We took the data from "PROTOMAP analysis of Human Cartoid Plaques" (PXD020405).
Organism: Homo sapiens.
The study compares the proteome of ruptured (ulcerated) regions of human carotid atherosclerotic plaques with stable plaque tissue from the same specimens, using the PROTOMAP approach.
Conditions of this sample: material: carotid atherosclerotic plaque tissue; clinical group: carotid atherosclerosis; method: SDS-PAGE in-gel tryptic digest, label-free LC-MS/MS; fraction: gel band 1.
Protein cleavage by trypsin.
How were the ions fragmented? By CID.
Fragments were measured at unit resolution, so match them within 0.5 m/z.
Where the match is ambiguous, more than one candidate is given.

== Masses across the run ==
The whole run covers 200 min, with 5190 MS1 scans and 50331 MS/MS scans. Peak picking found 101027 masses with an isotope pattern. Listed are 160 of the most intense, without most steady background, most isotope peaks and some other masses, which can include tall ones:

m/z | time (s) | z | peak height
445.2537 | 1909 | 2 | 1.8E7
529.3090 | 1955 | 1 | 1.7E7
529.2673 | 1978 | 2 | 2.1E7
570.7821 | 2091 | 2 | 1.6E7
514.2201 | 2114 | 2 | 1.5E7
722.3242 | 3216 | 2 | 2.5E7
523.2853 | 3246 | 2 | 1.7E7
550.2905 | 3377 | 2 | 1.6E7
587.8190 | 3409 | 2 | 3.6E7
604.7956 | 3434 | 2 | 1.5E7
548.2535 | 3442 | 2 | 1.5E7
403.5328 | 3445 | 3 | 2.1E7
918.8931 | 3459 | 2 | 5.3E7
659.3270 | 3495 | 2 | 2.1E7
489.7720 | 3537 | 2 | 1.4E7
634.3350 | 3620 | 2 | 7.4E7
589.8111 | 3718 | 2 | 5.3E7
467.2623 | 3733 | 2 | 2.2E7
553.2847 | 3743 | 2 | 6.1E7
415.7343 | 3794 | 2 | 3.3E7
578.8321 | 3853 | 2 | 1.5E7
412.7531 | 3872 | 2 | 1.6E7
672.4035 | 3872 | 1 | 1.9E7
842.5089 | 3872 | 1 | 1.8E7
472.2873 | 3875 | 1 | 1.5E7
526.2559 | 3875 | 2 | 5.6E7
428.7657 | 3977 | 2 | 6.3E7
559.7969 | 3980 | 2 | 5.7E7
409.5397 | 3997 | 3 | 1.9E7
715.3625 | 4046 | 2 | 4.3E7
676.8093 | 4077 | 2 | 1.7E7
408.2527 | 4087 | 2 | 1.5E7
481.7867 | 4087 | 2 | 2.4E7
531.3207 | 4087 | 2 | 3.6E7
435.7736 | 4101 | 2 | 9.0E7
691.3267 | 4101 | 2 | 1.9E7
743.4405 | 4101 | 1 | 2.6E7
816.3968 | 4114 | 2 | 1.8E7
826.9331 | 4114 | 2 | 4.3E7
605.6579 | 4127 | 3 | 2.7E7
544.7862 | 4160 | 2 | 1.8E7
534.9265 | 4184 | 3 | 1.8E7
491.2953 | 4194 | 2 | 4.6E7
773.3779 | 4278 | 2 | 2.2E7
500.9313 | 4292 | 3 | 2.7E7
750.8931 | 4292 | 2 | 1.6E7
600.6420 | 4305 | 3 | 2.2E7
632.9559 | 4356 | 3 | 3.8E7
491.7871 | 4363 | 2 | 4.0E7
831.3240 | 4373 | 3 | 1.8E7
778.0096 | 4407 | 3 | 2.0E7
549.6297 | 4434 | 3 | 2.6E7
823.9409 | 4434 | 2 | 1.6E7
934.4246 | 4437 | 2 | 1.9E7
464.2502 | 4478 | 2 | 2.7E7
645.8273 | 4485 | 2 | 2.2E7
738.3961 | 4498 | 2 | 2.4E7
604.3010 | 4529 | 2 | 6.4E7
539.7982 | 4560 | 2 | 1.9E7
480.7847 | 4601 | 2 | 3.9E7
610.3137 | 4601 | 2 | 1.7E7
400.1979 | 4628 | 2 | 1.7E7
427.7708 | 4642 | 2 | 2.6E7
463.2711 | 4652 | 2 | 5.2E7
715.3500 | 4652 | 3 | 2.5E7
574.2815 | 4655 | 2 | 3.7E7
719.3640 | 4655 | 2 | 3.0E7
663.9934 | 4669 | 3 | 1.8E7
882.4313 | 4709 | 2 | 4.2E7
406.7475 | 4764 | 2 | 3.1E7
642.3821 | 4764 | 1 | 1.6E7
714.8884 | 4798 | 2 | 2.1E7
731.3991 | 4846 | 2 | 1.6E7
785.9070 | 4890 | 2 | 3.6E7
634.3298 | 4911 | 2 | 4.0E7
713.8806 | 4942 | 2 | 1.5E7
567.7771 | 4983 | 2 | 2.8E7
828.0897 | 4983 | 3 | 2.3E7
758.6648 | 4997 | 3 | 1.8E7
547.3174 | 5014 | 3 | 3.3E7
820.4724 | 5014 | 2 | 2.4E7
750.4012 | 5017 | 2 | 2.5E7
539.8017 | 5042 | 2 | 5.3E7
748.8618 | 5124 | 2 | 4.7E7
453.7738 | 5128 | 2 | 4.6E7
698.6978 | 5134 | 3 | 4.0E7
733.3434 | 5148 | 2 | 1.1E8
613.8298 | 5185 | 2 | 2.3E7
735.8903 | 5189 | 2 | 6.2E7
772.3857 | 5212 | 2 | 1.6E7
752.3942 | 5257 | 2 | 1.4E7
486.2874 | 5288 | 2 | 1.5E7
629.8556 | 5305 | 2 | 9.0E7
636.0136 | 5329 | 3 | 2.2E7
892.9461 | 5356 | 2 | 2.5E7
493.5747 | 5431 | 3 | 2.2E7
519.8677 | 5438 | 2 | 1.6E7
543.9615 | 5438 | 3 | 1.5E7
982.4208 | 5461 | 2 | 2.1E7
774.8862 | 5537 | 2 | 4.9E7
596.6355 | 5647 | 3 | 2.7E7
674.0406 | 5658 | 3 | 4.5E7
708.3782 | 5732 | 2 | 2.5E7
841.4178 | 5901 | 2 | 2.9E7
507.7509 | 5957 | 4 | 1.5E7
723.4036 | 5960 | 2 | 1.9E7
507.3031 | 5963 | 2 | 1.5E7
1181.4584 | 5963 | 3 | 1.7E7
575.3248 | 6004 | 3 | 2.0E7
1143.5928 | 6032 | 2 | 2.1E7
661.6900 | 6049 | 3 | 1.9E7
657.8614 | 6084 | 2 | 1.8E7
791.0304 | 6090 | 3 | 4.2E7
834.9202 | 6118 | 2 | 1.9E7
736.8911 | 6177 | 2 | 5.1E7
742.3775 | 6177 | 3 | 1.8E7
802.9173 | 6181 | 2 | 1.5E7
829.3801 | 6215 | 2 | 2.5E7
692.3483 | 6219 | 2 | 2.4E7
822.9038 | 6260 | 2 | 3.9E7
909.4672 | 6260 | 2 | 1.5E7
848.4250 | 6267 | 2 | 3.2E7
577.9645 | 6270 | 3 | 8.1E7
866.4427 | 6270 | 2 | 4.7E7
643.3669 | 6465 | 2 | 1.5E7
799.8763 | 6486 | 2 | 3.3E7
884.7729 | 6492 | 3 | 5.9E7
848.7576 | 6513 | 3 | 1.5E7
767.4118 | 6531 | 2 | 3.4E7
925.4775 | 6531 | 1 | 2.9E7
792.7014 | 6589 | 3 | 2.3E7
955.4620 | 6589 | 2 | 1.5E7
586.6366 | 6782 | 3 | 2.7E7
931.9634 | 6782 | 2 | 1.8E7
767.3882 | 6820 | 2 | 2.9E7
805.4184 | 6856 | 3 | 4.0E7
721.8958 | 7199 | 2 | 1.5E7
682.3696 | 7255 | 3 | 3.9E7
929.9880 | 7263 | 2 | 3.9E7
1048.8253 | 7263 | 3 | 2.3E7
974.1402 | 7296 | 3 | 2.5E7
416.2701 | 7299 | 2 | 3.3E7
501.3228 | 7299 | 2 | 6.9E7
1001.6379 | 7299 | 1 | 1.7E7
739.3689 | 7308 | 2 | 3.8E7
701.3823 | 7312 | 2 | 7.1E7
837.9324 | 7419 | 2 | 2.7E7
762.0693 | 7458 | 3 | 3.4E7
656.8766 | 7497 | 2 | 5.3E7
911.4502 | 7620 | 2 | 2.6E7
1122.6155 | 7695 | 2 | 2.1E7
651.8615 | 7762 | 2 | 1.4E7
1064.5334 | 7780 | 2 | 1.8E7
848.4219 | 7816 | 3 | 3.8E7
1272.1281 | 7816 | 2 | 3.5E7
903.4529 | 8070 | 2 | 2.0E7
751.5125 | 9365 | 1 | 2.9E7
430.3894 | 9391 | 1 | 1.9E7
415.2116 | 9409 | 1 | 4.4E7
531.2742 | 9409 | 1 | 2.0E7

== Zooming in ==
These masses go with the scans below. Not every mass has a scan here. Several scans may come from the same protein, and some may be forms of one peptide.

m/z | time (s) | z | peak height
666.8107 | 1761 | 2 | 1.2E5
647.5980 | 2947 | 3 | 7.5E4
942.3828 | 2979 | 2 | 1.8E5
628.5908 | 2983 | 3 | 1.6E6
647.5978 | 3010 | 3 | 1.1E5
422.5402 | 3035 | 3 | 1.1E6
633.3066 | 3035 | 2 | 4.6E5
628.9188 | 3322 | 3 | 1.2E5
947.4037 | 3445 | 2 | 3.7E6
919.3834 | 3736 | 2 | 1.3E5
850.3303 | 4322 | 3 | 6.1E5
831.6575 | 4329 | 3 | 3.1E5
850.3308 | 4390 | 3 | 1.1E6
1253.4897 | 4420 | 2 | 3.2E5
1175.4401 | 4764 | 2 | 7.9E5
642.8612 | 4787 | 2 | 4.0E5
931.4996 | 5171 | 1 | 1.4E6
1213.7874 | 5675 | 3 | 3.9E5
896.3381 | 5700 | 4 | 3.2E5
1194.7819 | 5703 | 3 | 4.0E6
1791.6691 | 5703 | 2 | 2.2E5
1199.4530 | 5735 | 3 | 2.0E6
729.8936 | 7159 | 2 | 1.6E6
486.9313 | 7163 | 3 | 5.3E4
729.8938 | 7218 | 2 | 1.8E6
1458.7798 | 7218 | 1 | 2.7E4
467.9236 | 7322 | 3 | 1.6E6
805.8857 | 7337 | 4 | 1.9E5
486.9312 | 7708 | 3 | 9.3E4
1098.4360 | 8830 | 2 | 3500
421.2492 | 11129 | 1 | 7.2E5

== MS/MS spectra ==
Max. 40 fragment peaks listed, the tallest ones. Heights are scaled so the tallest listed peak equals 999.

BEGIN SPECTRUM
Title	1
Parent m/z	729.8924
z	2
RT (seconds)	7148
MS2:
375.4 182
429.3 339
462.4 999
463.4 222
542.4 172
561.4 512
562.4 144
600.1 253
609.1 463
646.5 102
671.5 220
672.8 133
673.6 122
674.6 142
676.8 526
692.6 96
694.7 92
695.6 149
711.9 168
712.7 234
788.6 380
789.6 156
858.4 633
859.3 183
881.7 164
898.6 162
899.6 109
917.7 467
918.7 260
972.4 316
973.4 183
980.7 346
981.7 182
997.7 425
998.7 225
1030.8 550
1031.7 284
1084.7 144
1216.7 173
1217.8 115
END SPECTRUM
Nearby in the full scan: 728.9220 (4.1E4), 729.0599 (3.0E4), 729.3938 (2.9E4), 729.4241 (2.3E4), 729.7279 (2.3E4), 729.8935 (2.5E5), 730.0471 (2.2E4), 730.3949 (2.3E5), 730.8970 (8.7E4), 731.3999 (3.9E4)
Proposed sequence: LEE(cam)LENLVSSLR
Assignment confidence: 80%
Lower-ranked matches: another sequence or form [20%]
Protein: Tenascin (TNC, P24821), if the peptide is right
Matched peaks: {"y3": 375.4, "b3": 429.3, "y4": 462.4, "y4 M+1": 463.4, "b4": 542.4, "y5": 561.4, "y5 M+1": 562.4, "y10-H2O²⁺": 600.1, "y10²⁺": 609.1, "b5": 671.5, "y6": 674.6, "y7": 788.6, "y7 M+1": 789.6, "b7-NH3": 881.7, "b7": 898.6, "y8": 917.7, "y8 M+1": 918.7, "b8": 997.7, "b8 M+1": 998.7, "y9": 1030.8, "y9 M+1": 1031.7, "b9": 1084.7, "y10": 1216.7, "y10 M+1": 1217.8}

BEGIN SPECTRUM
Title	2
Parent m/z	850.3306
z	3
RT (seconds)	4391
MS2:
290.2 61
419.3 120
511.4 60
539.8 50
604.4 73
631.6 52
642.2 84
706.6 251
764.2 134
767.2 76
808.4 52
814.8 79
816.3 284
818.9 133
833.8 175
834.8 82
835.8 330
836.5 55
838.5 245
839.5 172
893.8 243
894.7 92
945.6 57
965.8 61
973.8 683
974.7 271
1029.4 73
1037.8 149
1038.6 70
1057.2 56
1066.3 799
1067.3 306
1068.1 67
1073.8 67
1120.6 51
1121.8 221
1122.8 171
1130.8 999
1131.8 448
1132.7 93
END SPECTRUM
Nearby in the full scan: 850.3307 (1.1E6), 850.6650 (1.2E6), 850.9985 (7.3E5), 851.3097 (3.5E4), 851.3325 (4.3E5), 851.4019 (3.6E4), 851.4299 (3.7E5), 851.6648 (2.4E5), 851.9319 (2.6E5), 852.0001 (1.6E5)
Proposed sequence: C(cam)EEGQC(cam)VC(cam)DEGFAGVD(cam)C(cam)SEKR
Assignment confidence: 15%
Lower-ranked matches: C(cam)EEGQC(cam)VC(cam)DEGFAGVDC(cam)SE(cam)KR [15%]; another sequence or form [70%]
The fragments leave the site open.
Protein: Tenascin (TNC, P24821), if the peptide is right
Matched peaks under the best match: {"b2": 290.2, "b3": 419.3, "y9²⁺": 539.8, "y11²⁺": 642.2, "y12²⁺": 706.6, "b6 or y13²⁺": 764.2, "y15²⁺": 893.8, "y16²⁺": 973.8, "y17²⁺": 1037.8, "y18²⁺": 1066.3, "y19²⁺": 1130.8}

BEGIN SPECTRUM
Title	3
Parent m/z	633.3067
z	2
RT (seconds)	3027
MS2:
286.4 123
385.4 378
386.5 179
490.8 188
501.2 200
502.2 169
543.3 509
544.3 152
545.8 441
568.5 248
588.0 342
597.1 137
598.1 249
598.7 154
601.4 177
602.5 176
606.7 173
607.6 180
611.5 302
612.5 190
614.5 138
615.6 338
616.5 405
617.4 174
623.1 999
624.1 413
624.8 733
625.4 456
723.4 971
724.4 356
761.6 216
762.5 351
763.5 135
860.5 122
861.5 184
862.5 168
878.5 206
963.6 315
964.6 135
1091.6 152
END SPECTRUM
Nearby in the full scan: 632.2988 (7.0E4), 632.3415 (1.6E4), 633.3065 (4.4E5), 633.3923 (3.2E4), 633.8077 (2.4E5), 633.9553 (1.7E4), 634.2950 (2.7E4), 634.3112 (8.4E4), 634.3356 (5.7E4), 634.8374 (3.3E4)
Proposed sequence: not identified

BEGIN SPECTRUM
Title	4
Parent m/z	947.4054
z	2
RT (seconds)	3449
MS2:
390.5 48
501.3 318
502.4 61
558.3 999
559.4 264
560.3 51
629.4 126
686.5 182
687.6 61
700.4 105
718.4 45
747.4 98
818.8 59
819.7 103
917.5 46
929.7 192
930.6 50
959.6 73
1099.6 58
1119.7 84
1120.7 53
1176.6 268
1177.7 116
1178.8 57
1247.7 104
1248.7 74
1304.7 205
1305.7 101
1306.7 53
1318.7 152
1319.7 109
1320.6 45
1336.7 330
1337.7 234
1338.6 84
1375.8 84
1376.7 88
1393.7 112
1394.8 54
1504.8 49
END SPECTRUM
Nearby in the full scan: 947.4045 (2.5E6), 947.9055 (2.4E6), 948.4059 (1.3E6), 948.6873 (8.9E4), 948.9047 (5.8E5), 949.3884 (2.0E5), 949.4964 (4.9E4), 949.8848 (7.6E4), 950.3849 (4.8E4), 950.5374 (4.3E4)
Proposed sequence: none found

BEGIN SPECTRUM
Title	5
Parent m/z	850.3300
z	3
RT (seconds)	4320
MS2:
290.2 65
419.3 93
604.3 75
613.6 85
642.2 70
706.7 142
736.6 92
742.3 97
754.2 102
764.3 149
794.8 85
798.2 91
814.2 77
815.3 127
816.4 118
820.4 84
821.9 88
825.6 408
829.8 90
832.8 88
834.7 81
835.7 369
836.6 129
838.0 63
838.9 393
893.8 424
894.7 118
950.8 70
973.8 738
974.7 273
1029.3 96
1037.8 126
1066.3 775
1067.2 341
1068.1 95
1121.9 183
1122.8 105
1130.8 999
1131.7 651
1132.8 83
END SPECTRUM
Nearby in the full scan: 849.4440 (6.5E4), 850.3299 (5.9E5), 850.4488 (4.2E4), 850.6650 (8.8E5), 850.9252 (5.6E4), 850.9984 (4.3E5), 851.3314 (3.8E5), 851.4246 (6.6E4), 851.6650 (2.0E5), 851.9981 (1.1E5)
Proposed sequence: C(cam)EEGQC(cam)VC(cam)DEGFAGVDC(cam)SE(cam)KR
Assignment confidence: 30%
Lower-ranked matches: C(cam)EEGQC(cam)VC(cam)DEGFAGVD(cam)C(cam)SEKR [20%]; C(cam)EEGQC(cam)VC(cam)DE(cam)GFAGVDC(cam)SEKR [10%]; C(cam)EEGQC(cam)VC(cam)DEGFAGVDC(cam)SEK(cam)R [5%]; another sequence or form [35%]
The fragments leave the site open.
Protein: Tenascin (TNC, P24821), if the peptide is right
Matched peaks under the best match: {"b2": 290.2, "b3": 419.3, "b5": 604.3, "y10²⁺": 613.6, "y11²⁺": 642.2, "y12²⁺": 706.7, "y5 or b12²⁺": 736.6, "y19³⁺": 754.2, "b6 or y13²⁺": 764.3, "y15²⁺": 893.8, "y7": 950.8, "y16²⁺": 973.8, "y17²⁺": 1037.8, "y18²⁺": 1066.3, "y19²⁺": 1130.8}

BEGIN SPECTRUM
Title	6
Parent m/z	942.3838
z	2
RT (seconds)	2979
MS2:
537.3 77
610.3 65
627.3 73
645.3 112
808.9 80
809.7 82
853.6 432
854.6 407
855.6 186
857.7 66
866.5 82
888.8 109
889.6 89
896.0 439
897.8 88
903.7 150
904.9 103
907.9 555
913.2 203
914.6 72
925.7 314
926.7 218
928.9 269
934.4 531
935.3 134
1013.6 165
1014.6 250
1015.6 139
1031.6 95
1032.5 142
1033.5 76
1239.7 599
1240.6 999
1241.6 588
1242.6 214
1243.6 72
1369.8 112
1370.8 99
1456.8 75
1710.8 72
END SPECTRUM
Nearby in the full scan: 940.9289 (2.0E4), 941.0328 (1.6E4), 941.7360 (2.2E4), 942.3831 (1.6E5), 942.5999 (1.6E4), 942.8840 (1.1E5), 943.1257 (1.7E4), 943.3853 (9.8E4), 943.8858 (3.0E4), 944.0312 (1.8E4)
Proposed sequence: GPNC(cam)SEPEC(cam)PGNC(cam)HLR
Assignment confidence: 90%
Protein: Tenascin (TNC, P24821)
Matched peaks: {"b6-H2O": 627.3, "b6": 645.3, "y7": 853.6, "y8": 1013.6, "b9-NH3": 1014.6, "b9-NH3 M+1": 1015.6, "b9": 1031.6, "y10": 1239.7}

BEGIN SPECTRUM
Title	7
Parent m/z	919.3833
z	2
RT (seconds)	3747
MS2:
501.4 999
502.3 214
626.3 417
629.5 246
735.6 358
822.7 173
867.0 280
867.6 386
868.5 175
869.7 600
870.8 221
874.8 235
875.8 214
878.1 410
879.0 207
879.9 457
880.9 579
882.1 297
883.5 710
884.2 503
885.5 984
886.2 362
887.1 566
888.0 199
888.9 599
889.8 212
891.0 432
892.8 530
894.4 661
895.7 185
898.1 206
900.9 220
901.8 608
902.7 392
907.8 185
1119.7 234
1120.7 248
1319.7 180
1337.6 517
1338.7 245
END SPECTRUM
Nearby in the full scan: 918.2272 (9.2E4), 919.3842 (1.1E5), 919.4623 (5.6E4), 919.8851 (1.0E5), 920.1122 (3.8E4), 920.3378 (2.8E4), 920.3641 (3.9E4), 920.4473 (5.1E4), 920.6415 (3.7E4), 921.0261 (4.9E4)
Proposed sequence: EQ(deam)C(cam)TAGAGC(cam)C(cam)LQPATGR
Assignment confidence: 45%
Lower-ranked matches: another sequence or form [55%]
Protein: Tenascin (TNC, P24821), if the peptide is right
Matched peaks: {"y5": 501.4, "y6": 629.5, "y10": 1119.7, "b12-H2O": 1319.7, "b12": 1337.6, "b12 M+1": 1338.7}

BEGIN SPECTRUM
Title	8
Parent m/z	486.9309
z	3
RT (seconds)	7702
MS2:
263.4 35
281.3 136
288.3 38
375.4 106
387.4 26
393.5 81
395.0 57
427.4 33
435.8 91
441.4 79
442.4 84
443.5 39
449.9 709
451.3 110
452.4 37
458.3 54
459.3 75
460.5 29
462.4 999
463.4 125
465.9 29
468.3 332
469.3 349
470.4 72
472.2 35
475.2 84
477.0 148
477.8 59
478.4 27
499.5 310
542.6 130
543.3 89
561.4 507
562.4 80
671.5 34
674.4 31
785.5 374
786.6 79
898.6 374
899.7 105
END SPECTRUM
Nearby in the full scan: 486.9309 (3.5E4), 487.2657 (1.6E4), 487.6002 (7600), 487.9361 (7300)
Proposed sequence: (cam)-LEELENLVSSLR
Assignment confidence: 60%
Lower-ranked matches: LE(cam)ELENLVSSLR [5%]; LEE(cam)LENLVSSLR [5%]; another sequence or form [30%]
The fragments leave the site open.
Protein: Tenascin (TNC, P24821), if the peptide is right
Matched peaks under the best match: {"y5²⁺": 281.3, "y2": 288.3, "y3": 375.4, "b6²⁺": 393.5, "y7²⁺": 395.0, "b7²⁺": 449.9, "y8²⁺": 459.3, "y4": 462.4, "y4 M+1": 463.4, "b8²⁺": 499.5, "y5": 561.4, "y5 M+1": 562.4, "b5": 671.5, "b6": 785.5, "b6 M+1": 786.6, "b7": 898.6, "b7 M+1": 899.7}

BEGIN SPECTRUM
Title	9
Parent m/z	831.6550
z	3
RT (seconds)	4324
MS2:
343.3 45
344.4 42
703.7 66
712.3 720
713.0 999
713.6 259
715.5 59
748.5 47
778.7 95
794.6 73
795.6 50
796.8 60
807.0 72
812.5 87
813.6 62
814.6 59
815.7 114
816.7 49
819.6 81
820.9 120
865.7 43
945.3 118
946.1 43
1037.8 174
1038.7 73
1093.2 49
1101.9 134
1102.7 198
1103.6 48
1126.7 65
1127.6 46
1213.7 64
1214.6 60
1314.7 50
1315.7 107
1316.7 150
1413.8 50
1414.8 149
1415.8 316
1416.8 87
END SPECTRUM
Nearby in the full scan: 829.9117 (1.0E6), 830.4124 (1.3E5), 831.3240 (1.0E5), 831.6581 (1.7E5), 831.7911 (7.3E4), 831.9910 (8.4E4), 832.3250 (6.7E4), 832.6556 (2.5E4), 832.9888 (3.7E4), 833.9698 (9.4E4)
Proposed sequence: C(cam)EEGQ(deam)C(cam)VC(cam)DEGFAGVDC(cam)SEKR
Assignment confidence: 35%
Lower-ranked matches: another sequence or form [65%]
Protein: Tenascin (TNC, P24821), if the peptide is right
Matched peaks: {"y20³⁺": 778.7, "y6": 794.6, "y14²⁺": 815.7, "y16²⁺": 945.3, "y18²⁺": 1037.8, "y19²⁺": 1102.7}

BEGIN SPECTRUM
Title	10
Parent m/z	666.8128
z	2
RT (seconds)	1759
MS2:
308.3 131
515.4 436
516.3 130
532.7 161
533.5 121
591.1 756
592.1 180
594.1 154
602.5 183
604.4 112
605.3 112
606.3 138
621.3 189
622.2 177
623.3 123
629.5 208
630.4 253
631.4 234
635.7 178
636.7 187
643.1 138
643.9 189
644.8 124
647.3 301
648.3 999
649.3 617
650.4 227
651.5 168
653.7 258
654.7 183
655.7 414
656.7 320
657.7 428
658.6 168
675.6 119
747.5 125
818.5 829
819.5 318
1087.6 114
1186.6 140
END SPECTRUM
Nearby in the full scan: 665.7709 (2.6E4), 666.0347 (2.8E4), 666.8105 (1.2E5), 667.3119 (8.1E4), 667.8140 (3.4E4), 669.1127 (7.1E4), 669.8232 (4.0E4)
Proposed sequence: RAC(cam)GC(cam)AAAPD(cam)VK
Assignment confidence: 75%
Lower-ranked matches: another sequence or form [25%]
Protein: Tenascin (TNC, P24821), if the peptide is right
Matched peaks: {"y4": 515.4, "y4 M+1": 516.3, "b11²⁺": 594.1, "b7": 747.5, "b8": 818.5, "b8 M+1": 819.5, "b10": 1087.6, "b11": 1186.6}

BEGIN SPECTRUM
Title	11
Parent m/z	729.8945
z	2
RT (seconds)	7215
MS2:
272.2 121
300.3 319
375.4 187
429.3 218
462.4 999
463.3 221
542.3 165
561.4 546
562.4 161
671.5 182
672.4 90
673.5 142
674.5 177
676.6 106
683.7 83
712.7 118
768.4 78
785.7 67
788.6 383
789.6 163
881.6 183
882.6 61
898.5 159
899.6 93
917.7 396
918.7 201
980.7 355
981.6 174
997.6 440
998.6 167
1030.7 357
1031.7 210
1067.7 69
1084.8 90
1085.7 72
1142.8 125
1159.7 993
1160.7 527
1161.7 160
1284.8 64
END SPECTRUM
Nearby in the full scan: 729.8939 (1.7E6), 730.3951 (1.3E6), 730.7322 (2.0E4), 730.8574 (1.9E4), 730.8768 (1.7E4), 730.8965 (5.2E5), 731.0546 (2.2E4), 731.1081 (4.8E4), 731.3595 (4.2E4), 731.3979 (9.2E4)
Proposed sequence: LE(cam)ELENLVSSLR
Assignment confidence: 80%
Lower-ranked matches: (cam)-LEELENLVSSLR [5%]
The fragments leave the site open.
Protein: Tenascin (TNC, P24821)
Matched peaks under the best match: {"a2": 272.2, "b2": 300.3, "y3": 375.4, "b3": 429.3, "y4": 462.4, "y4 M+1": 463.3, "b4": 542.3, "y5": 561.4, "y5 M+1": 562.4, "b5": 671.5, "b5 M+1": 672.4, "y11²⁺": 673.5, "y6": 674.5, "b6-NH3": 768.4, "b6": 785.7, "y7": 788.6, "y7 M+1": 789.6, "b7-NH3": 881.6, "b7-NH3 M+1": 882.6, "b7": 898.5, "y8": 917.7, "y8 M+1": 918.7, "b8": 997.6, "b8 M+1": 998.6, "y9": 1030.7, "y9 M+1": 1031.7, "b9-NH3": 1067.7, "b9": 1084.8, "b9 M+1": 1085.7, "y10": 1159.7, "y10 M+1": 1160.7, "b11": 1284.8}

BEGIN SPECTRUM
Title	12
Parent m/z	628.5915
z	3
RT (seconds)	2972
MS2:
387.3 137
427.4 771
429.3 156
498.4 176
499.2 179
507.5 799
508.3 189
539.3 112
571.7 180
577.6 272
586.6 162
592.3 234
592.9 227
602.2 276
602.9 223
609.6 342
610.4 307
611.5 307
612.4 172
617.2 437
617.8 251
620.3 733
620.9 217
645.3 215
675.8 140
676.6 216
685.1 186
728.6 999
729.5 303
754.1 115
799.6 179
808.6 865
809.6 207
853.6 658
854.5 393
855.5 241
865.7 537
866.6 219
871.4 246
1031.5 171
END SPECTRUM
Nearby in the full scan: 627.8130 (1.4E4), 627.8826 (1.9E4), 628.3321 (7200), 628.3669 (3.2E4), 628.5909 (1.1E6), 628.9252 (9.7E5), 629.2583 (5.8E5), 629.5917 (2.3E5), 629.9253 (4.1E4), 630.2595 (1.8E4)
The same neutral mass as scan 6, at another charge and at about the same time. Shared peaks include that scan's b6, b9 and y7.
Proposed sequence: GPNC(cam)SEPEC(cam)PGNC(cam)HLR
Assignment confidence: 99%
Protein: Tenascin (TNC, P24821)
Matched peaks: {"b8-H2O²⁺ or y7²⁺": 427.4, "b4": 429.3, "b5-NH3": 499.2, "y8²⁺": 507.5, "y14³⁺": 577.6, "y10²⁺": 620.3, "b6": 645.3, "y11²⁺": 685.1, "y12²⁺": 728.6, "y13²⁺": 808.6, "y7": 853.6, "y7 M+1": 854.5, "y14²⁺": 865.7, "b8": 871.4, "b9": 1031.5}

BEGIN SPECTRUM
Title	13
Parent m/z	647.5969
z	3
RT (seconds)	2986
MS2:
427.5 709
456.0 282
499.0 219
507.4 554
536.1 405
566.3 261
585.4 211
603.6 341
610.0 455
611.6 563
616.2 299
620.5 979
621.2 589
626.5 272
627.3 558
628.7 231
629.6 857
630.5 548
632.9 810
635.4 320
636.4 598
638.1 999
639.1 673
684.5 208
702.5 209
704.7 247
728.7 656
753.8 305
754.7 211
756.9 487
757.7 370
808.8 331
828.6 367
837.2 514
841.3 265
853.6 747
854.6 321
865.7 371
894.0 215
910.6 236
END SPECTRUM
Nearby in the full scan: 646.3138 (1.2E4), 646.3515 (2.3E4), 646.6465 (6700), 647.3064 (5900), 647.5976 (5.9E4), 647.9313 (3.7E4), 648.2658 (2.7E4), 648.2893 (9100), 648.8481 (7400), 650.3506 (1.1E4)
Proposed sequence: GPNC(cam)SE(cam)PEC(cam)PGNC(cam)HLR
Assignment confidence: 35%
Lower-ranked matches: another sequence or form [65%]
Protein: Tenascin (TNC, P24821), if the peptide is right
Matched peaks: {"b8-H2O²⁺": 456.0, "y8²⁺": 507.4, "y4": 585.4, "y10²⁺": 620.5, "y15³⁺": 628.7, "b6": 702.5, "y12²⁺": 756.9, "y13²⁺": 837.2, "y7": 853.6, "y7 M+1": 854.6, "y14²⁺": 894.0}

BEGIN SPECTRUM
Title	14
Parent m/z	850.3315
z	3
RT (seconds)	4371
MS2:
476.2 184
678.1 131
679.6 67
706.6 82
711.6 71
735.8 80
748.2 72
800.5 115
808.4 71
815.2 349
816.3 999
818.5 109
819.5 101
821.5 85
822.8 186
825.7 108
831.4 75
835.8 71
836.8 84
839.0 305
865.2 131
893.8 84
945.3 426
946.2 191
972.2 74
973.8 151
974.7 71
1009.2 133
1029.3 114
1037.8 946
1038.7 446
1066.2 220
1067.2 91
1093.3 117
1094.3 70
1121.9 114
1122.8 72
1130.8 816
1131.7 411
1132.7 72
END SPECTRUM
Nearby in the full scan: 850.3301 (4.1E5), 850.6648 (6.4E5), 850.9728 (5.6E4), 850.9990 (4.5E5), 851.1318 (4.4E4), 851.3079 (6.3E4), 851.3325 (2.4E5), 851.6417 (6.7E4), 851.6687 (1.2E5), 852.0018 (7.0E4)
Proposed sequence: C(cam)EE(cam)GQC(cam)VC(cam)DEGFAGVDC(cam)SEKR
Assignment confidence: 45%
Lower-ranked matches: C(cam)E(cam)EGQC(cam)VC(cam)DEGFAGVDC(cam)SEKR [15%]; (cam)-C(cam)EEGQC(cam)VC(cam)DEGFAGVDC(cam)SEKR [10%]; another sequence or form [30%]
The fragments leave the site open.
Protein: Tenascin (TNC, P24821), if the peptide is right
Matched peaks under the best match: {"b3": 476.2, "y12²⁺": 678.1, "y13²⁺": 735.8, "b13²⁺": 800.5, "y14²⁺": 815.2, "b6": 821.5, "y15²⁺": 865.2, "y16²⁺": 945.3, "y17²⁺": 1009.2, "y18²⁺": 1037.8, "y19²⁺": 1130.8}

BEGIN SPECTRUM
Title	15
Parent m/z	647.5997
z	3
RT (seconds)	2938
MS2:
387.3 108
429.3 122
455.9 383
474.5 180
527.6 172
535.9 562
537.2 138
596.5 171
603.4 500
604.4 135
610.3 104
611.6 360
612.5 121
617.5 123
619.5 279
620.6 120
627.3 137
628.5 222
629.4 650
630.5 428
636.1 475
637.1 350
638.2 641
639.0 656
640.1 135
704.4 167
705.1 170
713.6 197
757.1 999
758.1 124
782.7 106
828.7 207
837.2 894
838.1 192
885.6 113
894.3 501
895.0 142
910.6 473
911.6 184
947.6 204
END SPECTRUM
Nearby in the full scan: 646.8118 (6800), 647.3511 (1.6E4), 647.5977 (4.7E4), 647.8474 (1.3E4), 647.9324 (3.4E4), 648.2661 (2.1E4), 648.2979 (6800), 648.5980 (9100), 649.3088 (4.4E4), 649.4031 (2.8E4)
Proposed sequence: GPNC(cam)SEPEC(cam)PGNC(cam)H(cam)LR
Assignment confidence: 35%
Lower-ranked matches: another sequence or form [65%]
Protein: Tenascin (TNC, P24821), if the peptide is right
Matched peaks: {"b4": 429.3, "y7²⁺": 455.9, "y8²⁺": 535.9, "y14³⁺": 596.5, "b6-H2O": 627.3, "y11²⁺": 713.6, "y12²⁺": 757.1, "y13²⁺": 837.2, "y14²⁺": 894.3, "y7": 910.6, "y7 M+1": 911.6}

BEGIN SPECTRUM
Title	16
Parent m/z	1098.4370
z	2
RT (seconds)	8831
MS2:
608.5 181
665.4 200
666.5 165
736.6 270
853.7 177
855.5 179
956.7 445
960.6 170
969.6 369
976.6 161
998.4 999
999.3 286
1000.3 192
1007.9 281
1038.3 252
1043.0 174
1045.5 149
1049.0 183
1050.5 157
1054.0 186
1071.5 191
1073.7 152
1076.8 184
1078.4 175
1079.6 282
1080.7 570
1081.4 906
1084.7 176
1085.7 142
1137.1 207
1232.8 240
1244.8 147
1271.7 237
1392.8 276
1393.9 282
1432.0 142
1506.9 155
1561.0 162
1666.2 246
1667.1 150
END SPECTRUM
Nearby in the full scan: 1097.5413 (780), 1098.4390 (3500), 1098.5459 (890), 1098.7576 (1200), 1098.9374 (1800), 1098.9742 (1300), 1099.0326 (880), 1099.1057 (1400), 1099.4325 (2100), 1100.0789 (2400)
Proposed sequence: C(cam)VN(deam)GVC(cam)IC(cam)FEGYAGADC(cam)SR
Assignment confidence: 65%
Lower-ranked matches: another sequence or form [35%]
Protein: Tenascin (TNC, P24821), if the peptide is right
Matched peaks: {"y5": 608.5, "y6": 665.4, "y7": 736.6, "y9": 956.7, "y11": 1232.8, "y12": 1392.8, "y12 M+1": 1393.9}

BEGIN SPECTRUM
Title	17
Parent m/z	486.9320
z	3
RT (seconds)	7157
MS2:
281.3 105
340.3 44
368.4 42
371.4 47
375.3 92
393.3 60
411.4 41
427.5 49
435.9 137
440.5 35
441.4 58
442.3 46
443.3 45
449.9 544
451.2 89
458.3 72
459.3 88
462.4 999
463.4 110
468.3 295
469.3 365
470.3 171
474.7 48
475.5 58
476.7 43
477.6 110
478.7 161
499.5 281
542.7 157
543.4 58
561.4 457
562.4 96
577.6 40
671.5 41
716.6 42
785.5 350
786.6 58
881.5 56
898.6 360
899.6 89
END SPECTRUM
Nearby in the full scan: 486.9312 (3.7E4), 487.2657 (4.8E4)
Proposed sequence: (cam)-LEELENLVSSLR
Assignment confidence: 30%
Lower-ranked matches: LE(cam)ELENLVSSLR [15%]; LEE(cam)LENLVSSLR [15%]; LEELE(cam)NLVSSLR [10%]; another sequence or form [30%]
The fragments leave the site open.
Protein: Tenascin (TNC, P24821), if the peptide is right
Matched peaks under the best match: {"y5²⁺": 281.3, "y3": 375.3, "b6²⁺": 393.3, "b3-H2O": 411.4, "b7²⁺": 449.9, "y8²⁺": 459.3, "y4": 462.4, "y4 M+1": 463.4, "b8²⁺": 499.5, "y5": 561.4, "y5 M+1": 562.4, "b10-H2O²⁺": 577.6, "b5": 671.5, "b6": 785.5, "b6 M+1": 786.6, "b7": 898.6, "b7 M+1": 899.6}

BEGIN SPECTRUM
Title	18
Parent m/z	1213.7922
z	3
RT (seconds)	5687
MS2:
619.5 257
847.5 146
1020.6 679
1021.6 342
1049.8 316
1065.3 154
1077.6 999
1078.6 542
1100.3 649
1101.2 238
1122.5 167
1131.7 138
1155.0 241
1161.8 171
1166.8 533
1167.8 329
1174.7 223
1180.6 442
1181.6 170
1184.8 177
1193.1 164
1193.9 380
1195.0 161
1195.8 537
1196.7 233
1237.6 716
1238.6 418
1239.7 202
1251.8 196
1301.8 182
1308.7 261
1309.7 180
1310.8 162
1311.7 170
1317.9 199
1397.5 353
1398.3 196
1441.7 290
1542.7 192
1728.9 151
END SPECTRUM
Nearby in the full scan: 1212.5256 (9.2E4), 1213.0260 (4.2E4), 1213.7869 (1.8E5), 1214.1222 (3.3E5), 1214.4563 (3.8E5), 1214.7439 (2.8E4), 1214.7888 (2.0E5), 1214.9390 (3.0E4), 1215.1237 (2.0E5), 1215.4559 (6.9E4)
Proposed sequence: C(cam)IDGQC(cam)IC(cam)DDGFTGED(cam)C(cam)SQLAC(cam)PSDC(cam)NDQGK
Assignment confidence: 15%
Lower-ranked matches: C(cam)IDGQC(cam)IC(cam)DDGFTGE(cam)DC(cam)SQLAC(cam)PSDC(cam)NDQGK [10%]; C(cam)IDGQC(cam)IC(cam)DDGFTGEDC(cam)SQLAC(cam)PSDC(cam)ND(cam)QGK [5%]; C(cam)IDGQC(cam)IC(cam)DDGFTGEDC(cam)SQLAC(cam)PSD(cam)C(cam)NDQGK [5%]; another sequence or form [65%]
The fragments leave the site open.
Protein: Tenascin (TNC, P24821), if the peptide is right
Matched peaks under the best match: {"b10²⁺": 619.5, "b7": 847.5, "y9": 1020.6, "y9 M+1": 1021.6, "y18²⁺": 1049.8, "y19²⁺": 1100.3, "b9": 1122.5, "y10": 1180.6, "y10 M+1": 1181.6, "y21-H2O²⁺": 1193.1, "b10": 1237.6, "b10 M+1": 1238.6, "b22-H2O²⁺": 1301.8, "b12": 1441.7, "b13": 1542.7}

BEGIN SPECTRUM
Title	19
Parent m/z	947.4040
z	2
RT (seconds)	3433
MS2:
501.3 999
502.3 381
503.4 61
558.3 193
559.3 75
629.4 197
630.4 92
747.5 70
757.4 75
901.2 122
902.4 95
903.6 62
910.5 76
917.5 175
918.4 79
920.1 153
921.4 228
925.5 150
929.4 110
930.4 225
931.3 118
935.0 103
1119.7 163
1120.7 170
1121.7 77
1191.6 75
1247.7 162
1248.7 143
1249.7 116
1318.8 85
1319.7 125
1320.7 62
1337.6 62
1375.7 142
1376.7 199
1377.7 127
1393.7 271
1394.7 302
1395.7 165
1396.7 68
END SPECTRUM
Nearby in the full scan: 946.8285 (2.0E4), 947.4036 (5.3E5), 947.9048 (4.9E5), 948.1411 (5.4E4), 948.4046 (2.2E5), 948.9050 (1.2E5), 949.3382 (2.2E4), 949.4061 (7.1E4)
Proposed sequence: (cam)-EQC(cam)TAGAGC(cam)C(cam)LQPATGR
Assignment confidence: 20%
Lower-ranked matches: E(cam)QC(cam)TAGAGC(cam)C(cam)LQPATGR [15%]; another sequence or form [65%]
The fragments leave the site open.
Protein: Tenascin (TNC, P24821), if the peptide is right
Matched peaks under the best match: {"y5": 501.3, "y5 M+1": 502.3, "b4-H2O": 558.3, "b5-H2O or y6": 629.4, "a7": 747.5, "b7-H2O": 757.4, "y10": 1119.7, "y12": 1247.7, "y12 M+1": 1248.7, "y13": 1318.8, "b12-H2O": 1375.7, "b12-NH3": 1376.7, "b12-NH3 M+1": 1377.7, "b12": 1393.7}

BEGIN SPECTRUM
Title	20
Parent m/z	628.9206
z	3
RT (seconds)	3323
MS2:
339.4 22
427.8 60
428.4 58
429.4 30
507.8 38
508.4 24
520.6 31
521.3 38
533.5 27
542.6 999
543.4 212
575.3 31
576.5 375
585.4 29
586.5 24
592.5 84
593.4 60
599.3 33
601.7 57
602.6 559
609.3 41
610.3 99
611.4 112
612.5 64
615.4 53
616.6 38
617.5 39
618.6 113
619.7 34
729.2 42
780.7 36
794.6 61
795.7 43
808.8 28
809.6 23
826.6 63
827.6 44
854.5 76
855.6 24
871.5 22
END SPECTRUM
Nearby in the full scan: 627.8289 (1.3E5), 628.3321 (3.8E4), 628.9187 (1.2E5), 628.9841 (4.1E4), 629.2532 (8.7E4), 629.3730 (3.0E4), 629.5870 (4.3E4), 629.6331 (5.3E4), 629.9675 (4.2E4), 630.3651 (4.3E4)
Proposed sequence: GPNC(cam)SEPEC(cam)PGN(deam)C(cam)HLR
Assignment confidence: 60%
Lower-ranked matches: another sequence or form [40%]
Protein: Tenascin (TNC, P24821), if the peptide is right
Matched peaks: {"y4": 585.4, "y15³⁺": 610.3, "y13²⁺": 808.8, "y7": 854.5, "y7 M+1": 855.6}

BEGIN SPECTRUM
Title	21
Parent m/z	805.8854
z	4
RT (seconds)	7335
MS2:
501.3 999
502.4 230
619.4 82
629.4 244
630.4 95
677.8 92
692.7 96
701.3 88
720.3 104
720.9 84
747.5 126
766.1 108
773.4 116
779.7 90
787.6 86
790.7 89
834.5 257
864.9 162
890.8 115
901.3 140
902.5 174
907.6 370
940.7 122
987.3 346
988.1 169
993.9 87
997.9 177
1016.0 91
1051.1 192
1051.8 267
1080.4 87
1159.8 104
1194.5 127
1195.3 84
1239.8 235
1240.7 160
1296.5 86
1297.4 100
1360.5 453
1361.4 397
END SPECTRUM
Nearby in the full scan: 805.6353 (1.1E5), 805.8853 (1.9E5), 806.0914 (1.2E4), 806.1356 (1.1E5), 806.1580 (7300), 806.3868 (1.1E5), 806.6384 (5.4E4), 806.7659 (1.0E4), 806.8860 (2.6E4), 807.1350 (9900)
Proposed sequence: LEELEN(deam)LVSSLREQC(cam)TAGAGC(cam)C(cam)LQPATGR
Assignment confidence: 45%
Lower-ranked matches: LEELENLVSSLREQ(deam)C(cam)TAGAGC(cam)C(cam)LQPATGR [25%]; LEELENLVSSLREQC(cam)TAGAGC(cam)C(cam)LQPATGR via the M+1 peak [20%]
The extra dalton could be deamidation or an isotope peak.
Protein: Tenascin (TNC, P24821)
Matched peaks under the best match: {"y5": 501.3, "y5 M+1": 502.4, "y6": 629.4, "y6 M+1": 630.4, "y15²⁺": 790.7, "b15²⁺": 901.3, "y8": 902.5, "b17²⁺": 987.3, "y27³⁺": 993.9, "b18²⁺": 1016.0, "b19²⁺": 1051.8, "b20²⁺": 1080.4, "b23²⁺": 1296.5, "b24²⁺": 1360.5}

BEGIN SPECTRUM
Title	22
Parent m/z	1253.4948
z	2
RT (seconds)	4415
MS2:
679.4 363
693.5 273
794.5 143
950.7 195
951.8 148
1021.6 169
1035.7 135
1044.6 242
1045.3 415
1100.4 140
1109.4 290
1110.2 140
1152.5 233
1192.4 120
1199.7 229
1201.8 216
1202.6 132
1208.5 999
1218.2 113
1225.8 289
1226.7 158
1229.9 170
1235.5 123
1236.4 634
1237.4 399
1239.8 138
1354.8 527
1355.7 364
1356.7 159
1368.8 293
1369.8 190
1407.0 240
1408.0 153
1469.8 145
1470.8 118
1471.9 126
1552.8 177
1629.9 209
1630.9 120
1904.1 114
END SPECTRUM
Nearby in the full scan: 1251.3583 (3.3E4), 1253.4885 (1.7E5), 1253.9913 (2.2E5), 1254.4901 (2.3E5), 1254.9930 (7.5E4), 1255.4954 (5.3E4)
Proposed sequence: C(cam)EEGQC(pam)VC(cam)DEGFAGVDC(cam)SEKR
Assignment confidence: 70%
Lower-ranked matches: another sequence or form [30%]
Protein: Tenascin (TNC, P24821), if the peptide is right
Matched peaks: {"y5": 679.4, "y6": 794.5, "y8": 950.7, "y8 M+1": 951.8, "y9": 1021.6, "y18-H2O²⁺": 1035.7, "y18²⁺": 1044.6, "y19²⁺": 1109.4, "b9": 1152.5, "y11": 1225.8, "y11 M+1": 1226.7, "y12": 1354.8, "y12 M+1": 1355.7, "y13": 1469.8, "y13 M+1": 1470.8, "y14": 1629.9, "y14 M+1": 1630.9}

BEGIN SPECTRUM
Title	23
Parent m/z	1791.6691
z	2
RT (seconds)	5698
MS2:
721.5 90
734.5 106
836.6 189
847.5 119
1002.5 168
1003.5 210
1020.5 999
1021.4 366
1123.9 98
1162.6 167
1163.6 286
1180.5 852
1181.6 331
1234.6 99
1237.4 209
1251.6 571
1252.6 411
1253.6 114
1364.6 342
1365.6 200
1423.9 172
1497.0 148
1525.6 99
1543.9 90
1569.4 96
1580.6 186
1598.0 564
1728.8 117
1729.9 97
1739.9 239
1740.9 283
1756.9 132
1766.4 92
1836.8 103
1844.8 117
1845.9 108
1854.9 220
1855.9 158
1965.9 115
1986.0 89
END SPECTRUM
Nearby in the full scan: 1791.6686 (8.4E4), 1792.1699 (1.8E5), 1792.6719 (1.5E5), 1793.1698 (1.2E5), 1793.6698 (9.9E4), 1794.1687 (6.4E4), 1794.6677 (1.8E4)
Proposed sequence: C(cam)IDGQC(cam)IC(cam)DDGFTGEDC(cam)SQLAC(cam)PSDC(cam)NDQGK
Assignment confidence: 90%
Protein: Tenascin (TNC, P24821)
Matched peaks: {"y6": 721.5, "b6": 734.5, "y7": 836.6, "b7": 847.5, "y9-H2O": 1002.5, "y9-NH3": 1003.5, "y9": 1020.5, "y9 M+1": 1021.4, "y10-H2O": 1162.6, "y10-NH3": 1163.6, "y10": 1180.5, "y10 M+1": 1181.6, "y11-NH3": 1234.6, "b10": 1237.4, "y11": 1251.6, "y11 M+1": 1252.6, "y12": 1364.6, "y12 M+1": 1365.6, "b13-NH3": 1525.6, "y27²⁺": 1569.4, "y28²⁺": 1598.0, "b15": 1728.8, "b15 M+1": 1729.9, "y15": 1739.9, "y15 M+1": 1740.9, "y16-H2O": 1836.8, "y16": 1854.9, "y16 M+1": 1855.9, "y17-H2O": 1965.9, "b17-H2O": 1986.0}

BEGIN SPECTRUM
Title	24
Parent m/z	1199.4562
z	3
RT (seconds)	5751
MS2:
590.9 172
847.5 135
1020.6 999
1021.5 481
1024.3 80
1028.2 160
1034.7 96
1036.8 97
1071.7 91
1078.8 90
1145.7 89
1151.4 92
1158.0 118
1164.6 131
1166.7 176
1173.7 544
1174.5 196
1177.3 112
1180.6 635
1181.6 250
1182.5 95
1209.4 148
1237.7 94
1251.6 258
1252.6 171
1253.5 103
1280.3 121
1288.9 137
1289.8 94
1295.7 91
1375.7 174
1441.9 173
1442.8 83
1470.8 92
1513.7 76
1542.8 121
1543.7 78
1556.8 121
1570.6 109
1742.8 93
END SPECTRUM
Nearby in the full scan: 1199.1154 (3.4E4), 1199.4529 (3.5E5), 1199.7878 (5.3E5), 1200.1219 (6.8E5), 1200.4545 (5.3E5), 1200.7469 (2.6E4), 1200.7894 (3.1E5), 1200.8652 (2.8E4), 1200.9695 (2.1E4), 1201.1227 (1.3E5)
Proposed sequence: not identified

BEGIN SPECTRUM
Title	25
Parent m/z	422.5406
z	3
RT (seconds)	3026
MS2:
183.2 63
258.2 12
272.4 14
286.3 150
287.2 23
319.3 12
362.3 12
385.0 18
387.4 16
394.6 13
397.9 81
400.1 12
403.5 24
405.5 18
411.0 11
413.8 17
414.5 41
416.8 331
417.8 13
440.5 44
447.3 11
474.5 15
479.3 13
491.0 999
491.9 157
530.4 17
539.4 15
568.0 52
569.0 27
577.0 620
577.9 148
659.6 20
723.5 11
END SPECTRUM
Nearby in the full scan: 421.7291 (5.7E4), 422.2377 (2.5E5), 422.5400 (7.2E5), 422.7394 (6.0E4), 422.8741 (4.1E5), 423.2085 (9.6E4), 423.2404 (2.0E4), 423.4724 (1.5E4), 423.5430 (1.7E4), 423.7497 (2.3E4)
Proposed sequence: LD(cam)TRPFC(cam)SGR
Assignment confidence: 90%
Protein: Tenascin (TNC, P24821)
Matched peaks: {"b2": 286.3, "precursor-H2O³⁺": 416.8, "y7²⁺": 440.5, "y8²⁺": 491.0, "y9-H2O²⁺": 568.0, "y9²⁺": 577.0}

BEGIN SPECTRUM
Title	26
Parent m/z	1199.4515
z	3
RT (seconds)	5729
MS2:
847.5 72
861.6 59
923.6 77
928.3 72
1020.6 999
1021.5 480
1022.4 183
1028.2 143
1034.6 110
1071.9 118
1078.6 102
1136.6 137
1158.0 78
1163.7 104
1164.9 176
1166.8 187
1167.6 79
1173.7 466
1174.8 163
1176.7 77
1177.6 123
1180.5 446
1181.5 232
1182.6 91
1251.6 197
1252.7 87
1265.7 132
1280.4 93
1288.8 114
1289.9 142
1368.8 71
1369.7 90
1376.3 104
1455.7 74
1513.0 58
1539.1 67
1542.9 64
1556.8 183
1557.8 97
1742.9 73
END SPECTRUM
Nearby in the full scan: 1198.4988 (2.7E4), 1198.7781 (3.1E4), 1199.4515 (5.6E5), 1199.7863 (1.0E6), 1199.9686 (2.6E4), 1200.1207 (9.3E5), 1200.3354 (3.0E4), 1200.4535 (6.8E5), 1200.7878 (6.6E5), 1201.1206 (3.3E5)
Proposed sequence: C(cam)IDGQC(pam)IC(cam)DDGFTGEDC(cam)SQLAC(cam)PSDC(cam)NDQGK
Assignment confidence: 35%
Lower-ranked matches: another sequence or form [65%]
Protein: Tenascin (TNC, P24821), if the peptide is right
Matched peaks: {"y8": 923.6, "y16²⁺": 928.3, "y9": 1020.6, "y19²⁺": 1071.9, "b9": 1136.6, "y21²⁺ or b20²⁺": 1173.7, "y10": 1180.5, "y10 M+1": 1181.5, "y11 or b10": 1251.6, "y23²⁺": 1288.8, "y24²⁺": 1368.8, "b12": 1455.7, "b13": 1556.8, "b13 M+1": 1557.8, "b15": 1742.9}

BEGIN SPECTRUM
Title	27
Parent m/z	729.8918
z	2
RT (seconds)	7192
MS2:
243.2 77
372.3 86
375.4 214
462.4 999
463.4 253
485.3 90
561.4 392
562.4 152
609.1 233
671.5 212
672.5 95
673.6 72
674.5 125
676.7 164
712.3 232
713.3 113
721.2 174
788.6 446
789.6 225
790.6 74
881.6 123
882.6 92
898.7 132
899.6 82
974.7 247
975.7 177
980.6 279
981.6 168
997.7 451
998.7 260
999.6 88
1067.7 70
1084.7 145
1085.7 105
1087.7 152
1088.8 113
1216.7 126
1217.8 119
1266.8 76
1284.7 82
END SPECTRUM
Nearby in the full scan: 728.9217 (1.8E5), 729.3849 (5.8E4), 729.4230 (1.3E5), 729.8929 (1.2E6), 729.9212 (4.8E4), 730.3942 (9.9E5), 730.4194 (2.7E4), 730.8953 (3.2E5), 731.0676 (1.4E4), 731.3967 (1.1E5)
Proposed sequence: LEELE(cam)NLVSSLR
Assignment confidence: 90%
Protein: Tenascin (TNC, P24821)
Matched peaks: {"b2": 243.2, "b3": 372.3, "y3": 375.4, "y4": 462.4, "y4 M+1": 463.4, "b4": 485.3, "y5": 561.4, "y5 M+1": 562.4, "y10²⁺": 609.1, "b5": 671.5, "b5 M+1": 672.5, "y6": 674.5, "precursor-H2O²⁺": 721.2, "y7": 788.6, "y7 M+1": 789.6, "b7-NH3": 881.6, "b7": 898.7, "b7 M+1": 899.6, "y8": 974.7, "y8 M+1": 975.7, "b8-NH3": 980.6, "b8-NH3 M+1": 981.6, "b8": 997.7, "b8 M+1": 998.7, "b9-NH3": 1067.7, "b9": 1084.7, "b9 M+1": 1085.7, "y9": 1087.7, "y9 M+1": 1088.8, "y10": 1216.7, "y10 M+1": 1217.8, "b11-H2O": 1266.8, "b11": 1284.7}

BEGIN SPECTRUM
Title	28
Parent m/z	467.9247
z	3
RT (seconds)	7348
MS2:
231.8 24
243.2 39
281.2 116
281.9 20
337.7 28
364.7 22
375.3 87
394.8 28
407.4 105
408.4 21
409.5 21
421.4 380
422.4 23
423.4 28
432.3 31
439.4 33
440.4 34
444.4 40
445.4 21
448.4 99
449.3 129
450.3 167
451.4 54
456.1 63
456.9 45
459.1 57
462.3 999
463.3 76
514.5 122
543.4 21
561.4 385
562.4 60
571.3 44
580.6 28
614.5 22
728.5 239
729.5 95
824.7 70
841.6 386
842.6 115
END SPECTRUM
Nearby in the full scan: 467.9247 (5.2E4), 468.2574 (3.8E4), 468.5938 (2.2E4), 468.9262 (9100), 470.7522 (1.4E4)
Relative to scan 27, the neutral mass is about 57.02 Da lighter. The peaks in common include that scan's b2, y3, y4 and y5. Shifted by that mass, divided by the ion's charge: scan 27's b7 to 841.6, y10²⁺ to 580.6.
Proposed sequence: LEELENLVSSLR
Assignment confidence: 99%
Protein: Tenascin (TNC, P24821)
Matched peaks: {"y4²⁺": 231.8, "b2": 243.2, "y5²⁺": 281.2, "y6²⁺": 337.7, "b6²⁺": 364.7, "y3": 375.3, "y7²⁺": 394.8, "b7²⁺": 421.4, "y4-H2O": 444.4, "y8-H2O²⁺": 450.3, "y4": 462.3, "y4 M+1": 463.3, "b9²⁺": 514.5, "y5-H2O": 543.4, "y5": 561.4, "y5 M+1": 562.4, "y10²⁺": 580.6, "b6": 728.5, "b6 M+1": 729.5, "b7": 841.6, "b7 M+1": 842.6}

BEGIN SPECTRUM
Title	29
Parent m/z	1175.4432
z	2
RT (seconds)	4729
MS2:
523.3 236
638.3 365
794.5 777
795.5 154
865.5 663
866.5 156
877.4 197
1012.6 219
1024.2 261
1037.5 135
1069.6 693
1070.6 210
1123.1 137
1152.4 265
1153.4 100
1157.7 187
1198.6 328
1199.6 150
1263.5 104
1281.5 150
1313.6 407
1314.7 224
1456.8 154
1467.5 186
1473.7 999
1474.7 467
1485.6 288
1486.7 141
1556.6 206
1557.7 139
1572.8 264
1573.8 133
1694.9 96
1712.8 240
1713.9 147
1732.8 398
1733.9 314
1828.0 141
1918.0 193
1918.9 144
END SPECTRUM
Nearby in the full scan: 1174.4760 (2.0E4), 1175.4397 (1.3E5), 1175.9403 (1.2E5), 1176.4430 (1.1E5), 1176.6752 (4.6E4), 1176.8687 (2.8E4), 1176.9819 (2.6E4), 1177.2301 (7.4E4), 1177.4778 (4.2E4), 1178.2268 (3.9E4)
Proposed sequence: C(cam)E(me)EGQC(cam)VC(cam)DEGFAGVDC(cam)SEK
Assignment confidence: 55%
Lower-ranked matches: C(cam)EE(me)GQC(cam)VC(cam)DEGFAGVDC(cam)SEK [30%]
The fragments leave the site open.
Protein: Tenascin (TNC, P24821)
Matched peaks under the best match: {"y4": 523.3, "y5": 638.3, "y7": 794.5, "y7 M+1": 795.5, "y8": 865.5, "y8 M+1": 866.5, "b7": 877.4, "y9": 1012.6, "y18²⁺": 1024.2, "b8": 1037.5, "y10": 1069.6, "y10 M+1": 1070.6, "b9": 1152.4, "b9 M+1": 1153.4, "y11": 1198.6, "y11 M+1": 1199.6, "b10-H2O": 1263.5, "b10": 1281.5, "y12": 1313.6, "y12 M+1": 1314.7, "y13": 1473.7, "y13 M+1": 1474.7, "b12": 1485.6, "b12 M+1": 1486.7, "b13": 1556.6, "b13 M+1": 1557.7, "y14": 1572.8, "y14 M+1": 1573.8, "b15-H2O": 1694.9, "b15": 1712.8, "b15 M+1": 1713.9, "y15": 1732.8, "y15 M+1": 1733.9, "y17": 1918.0, "y17 M+1": 1918.9}

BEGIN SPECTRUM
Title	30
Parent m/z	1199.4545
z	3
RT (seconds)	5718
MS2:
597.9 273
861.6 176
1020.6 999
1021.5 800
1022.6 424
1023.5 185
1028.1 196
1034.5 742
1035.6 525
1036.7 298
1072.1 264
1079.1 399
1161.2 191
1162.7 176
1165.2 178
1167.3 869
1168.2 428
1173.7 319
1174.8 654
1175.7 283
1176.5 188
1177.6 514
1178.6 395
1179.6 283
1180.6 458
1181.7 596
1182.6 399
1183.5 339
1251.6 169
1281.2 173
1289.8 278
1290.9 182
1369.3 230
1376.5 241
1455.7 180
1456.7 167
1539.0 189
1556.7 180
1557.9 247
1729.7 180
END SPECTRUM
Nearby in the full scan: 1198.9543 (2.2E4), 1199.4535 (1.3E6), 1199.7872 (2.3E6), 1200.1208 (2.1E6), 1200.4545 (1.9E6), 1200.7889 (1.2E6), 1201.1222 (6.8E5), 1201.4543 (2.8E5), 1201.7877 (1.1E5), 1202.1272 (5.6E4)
Proposed sequence: C(cam)IDGQC(pam)IC(cam)DDGFTGEDC(cam)SQLAC(cam)PSDC(cam)NDQGK
Assignment confidence: 35%
Lower-ranked matches: another sequence or form [65%]
Protein: Tenascin (TNC, P24821), if the peptide is right
Matched peaks: {"b7 or y15-H2O²⁺": 861.6, "y9": 1020.6, "y10-H2O": 1162.7, "y21²⁺ or b20²⁺": 1173.7, "y10": 1180.6, "y11 or b10": 1251.6, "b12": 1455.7, "b12 M+1": 1456.7, "b13": 1556.7}

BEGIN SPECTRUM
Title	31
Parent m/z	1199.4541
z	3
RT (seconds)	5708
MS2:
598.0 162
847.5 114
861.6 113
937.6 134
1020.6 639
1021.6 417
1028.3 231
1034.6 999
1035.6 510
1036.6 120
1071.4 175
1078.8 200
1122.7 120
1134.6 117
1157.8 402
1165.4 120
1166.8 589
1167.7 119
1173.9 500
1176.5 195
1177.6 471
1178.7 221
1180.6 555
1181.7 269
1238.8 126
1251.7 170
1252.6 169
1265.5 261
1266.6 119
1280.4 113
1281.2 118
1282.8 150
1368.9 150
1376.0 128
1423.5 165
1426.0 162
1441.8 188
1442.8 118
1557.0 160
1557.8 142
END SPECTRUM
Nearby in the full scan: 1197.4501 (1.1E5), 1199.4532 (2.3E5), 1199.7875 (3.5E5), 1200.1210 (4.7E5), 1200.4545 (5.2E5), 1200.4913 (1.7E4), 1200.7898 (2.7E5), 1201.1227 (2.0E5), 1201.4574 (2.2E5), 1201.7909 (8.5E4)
Proposed sequence: C(cam)IDGQC(cam)IC(cam)DDGFTGEDC(cam)SQLAC(cam)PSDC(pam)NDQGK
Assignment confidence: 35%
Lower-ranked matches: another sequence or form [65%]
Protein: Tenascin (TNC, P24821), if the peptide is right
Matched peaks: {"y10²⁺": 598.0, "b7": 847.5, "y8": 937.6, "y18²⁺": 1028.3, "y9": 1034.6, "y9 M+1": 1035.6, "y19²⁺": 1078.8, "b9": 1122.7, "b20-H2O²⁺": 1157.8, "b20²⁺": 1166.8, "y10-H2O": 1176.5, "y10-NH3": 1177.6, "y10-NH3 M+1": 1178.7, "y21²⁺": 1180.6, "y11": 1265.5, "y11 M+1": 1266.6, "b12": 1441.8, "b12 M+1": 1442.8}

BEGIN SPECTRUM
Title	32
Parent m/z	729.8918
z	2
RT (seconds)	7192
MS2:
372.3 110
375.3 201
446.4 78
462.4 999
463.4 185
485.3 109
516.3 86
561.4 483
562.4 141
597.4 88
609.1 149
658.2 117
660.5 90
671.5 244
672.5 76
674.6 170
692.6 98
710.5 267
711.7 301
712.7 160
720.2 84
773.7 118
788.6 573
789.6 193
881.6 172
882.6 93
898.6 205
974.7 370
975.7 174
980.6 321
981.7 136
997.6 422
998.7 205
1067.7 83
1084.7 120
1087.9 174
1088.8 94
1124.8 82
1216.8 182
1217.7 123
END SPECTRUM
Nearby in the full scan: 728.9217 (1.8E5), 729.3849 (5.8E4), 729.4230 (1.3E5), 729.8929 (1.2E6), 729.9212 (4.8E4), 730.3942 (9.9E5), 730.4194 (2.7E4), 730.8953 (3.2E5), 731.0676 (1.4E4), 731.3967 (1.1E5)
Same precursor as scan 27 and at about the same time. Recurring here: that scan's y4, y5, y6, y7, y8, y9, y10 and y10²⁺.
Proposed sequence: LEELE(cam)NLVSSLR
Assignment confidence: 90%
Protein: Tenascin (TNC, P24821)
Matched peaks: {"b3": 372.3, "y3": 375.3, "y4": 462.4, "y4 M+1": 463.4, "b4": 485.3, "y5": 561.4, "y5 M+1": 562.4, "y10²⁺": 609.1, "b5": 671.5, "b5 M+1": 672.5, "y6": 674.6, "y7": 788.6, "y7 M+1": 789.6, "b7-NH3": 881.6, "b7-NH3 M+1": 882.6, "b7": 898.6, "y8": 974.7, "y8 M+1": 975.7, "b8-NH3": 980.6, "b8-NH3 M+1": 981.7, "b8": 997.6, "b8 M+1": 998.7, "b9-NH3": 1067.7, "b9": 1084.7, "y9": 1087.9, "y9 M+1": 1088.8, "y10": 1216.8, "y10 M+1": 1217.7}

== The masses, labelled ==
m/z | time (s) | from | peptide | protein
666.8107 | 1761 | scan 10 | RAC(cam)GC(cam)AAAPD(cam)VK (uncertain) | TNC, if the peptide is right
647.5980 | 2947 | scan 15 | GPNC(cam)SEPEC(cam)PGNC(cam)H(cam)LR (only a guess) | TNC, if the peptide is right
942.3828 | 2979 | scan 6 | GPNC(cam)SEPEC(cam)PGNC(cam)HLR | TNC
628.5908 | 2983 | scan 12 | GPNC(cam)SEPEC(cam)PGNC(cam)HLR | TNC
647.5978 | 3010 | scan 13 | GPNC(cam)SE(cam)PEC(cam)PGNC(cam)HLR (only a guess) | TNC, if the peptide is right
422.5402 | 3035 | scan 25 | LD(cam)TRPFC(cam)SGR | TNC
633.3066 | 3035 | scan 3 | no label | -
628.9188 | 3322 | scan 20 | GPNC(cam)SEPEC(cam)PGN(deam)C(cam)HLR (uncertain) | TNC, if the peptide is right
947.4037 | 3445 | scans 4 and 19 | (cam)-EQC(cam)TAGAGC(cam)C(cam)LQPATGR (only a guess) | TNC, if the peptide is right
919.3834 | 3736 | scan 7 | EQ(deam)C(cam)TAGAGC(cam)C(cam)LQPATGR (only a guess) | TNC, if the peptide is right
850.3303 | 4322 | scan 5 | C(cam)EEGQC(cam)VC(cam)DEGFAGVDC(cam)SE(cam)KR (only a guess) | TNC, if the peptide is right
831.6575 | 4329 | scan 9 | C(cam)EEGQ(deam)C(cam)VC(cam)DEGFAGVDC(cam)SEKR (only a guess) | TNC, if the peptide is right
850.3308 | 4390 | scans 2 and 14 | C(cam)EE(cam)GQC(cam)VC(cam)DEGFAGVDC(cam)SEKR (only a guess) | TNC, if the peptide is right
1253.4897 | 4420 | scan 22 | C(cam)EEGQC(pam)VC(cam)DEGFAGVDC(cam)SEKR (uncertain) | TNC, if the peptide is right
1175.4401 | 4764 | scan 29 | C(cam)E(me)EGQC(cam)VC(cam)DEGFAGVDC(cam)SEK (site uncertain) | TNC
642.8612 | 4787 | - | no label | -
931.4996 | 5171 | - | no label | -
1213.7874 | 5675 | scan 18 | C(cam)IDGQC(cam)IC(cam)DDGFTGED(cam)C(cam)SQLAC(cam)PSDC(cam)NDQGK (only a guess) | TNC, if the peptide is right
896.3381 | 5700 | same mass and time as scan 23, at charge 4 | C(cam)IDGQC(cam)IC(cam)DDGFTGEDC(cam)SQLAC(cam)PSDC(cam)NDQGK | TNC
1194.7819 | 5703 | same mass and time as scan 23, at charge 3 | C(cam)IDGQC(cam)IC(cam)DDGFTGEDC(cam)SQLAC(cam)PSDC(cam)NDQGK | TNC
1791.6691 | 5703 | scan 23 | C(cam)IDGQC(cam)IC(cam)DDGFTGEDC(cam)SQLAC(cam)PSDC(cam)NDQGK | TNC
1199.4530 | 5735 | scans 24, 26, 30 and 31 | C(cam)IDGQC(cam)IC(cam)DDGFTGEDC(cam)SQLAC(cam)PSDC(pam)NDQGK (only a guess) | TNC, if the peptide is right
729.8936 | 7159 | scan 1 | LEE(cam)LENLVSSLR (uncertain) | TNC, if the peptide is right
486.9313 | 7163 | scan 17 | (cam)-LEELENLVSSLR (only a guess) | TNC, if the peptide is right
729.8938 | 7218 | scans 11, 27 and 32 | LEELE(cam)NLVSSLR | TNC
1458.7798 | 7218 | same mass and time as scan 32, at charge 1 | LEELE(cam)NLVSSLR | TNC
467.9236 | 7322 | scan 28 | LEELENLVSSLR | TNC
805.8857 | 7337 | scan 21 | LEELEN(deam)LVSSLREQC(cam)TAGAGC(cam)C(cam)LQPATGR (uncertain) | TNC
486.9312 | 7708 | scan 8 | (cam)-LEELENLVSSLR (uncertain) | TNC, if the peptide is right
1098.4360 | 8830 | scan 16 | C(cam)VN(deam)GVC(cam)IC(cam)FEGYAGADC(cam)SR (uncertain) | TNC, if the peptide is right
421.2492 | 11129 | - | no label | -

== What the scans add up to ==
- Scans 6, 11, 12, 21, 23, 25, 27, 28, 29 and 32: 6 peptides of Tenascin (TNC, P24821). These scans cover residues 126-164, 182-197, 200-230 and 356-375 of its 2201 residues. Scans 1, 2, 5, 7, 8, 9, 10, 13, 14, 15, 16, 17, 18, 19, 20, 22, 26, 30 and 31 may belong here too.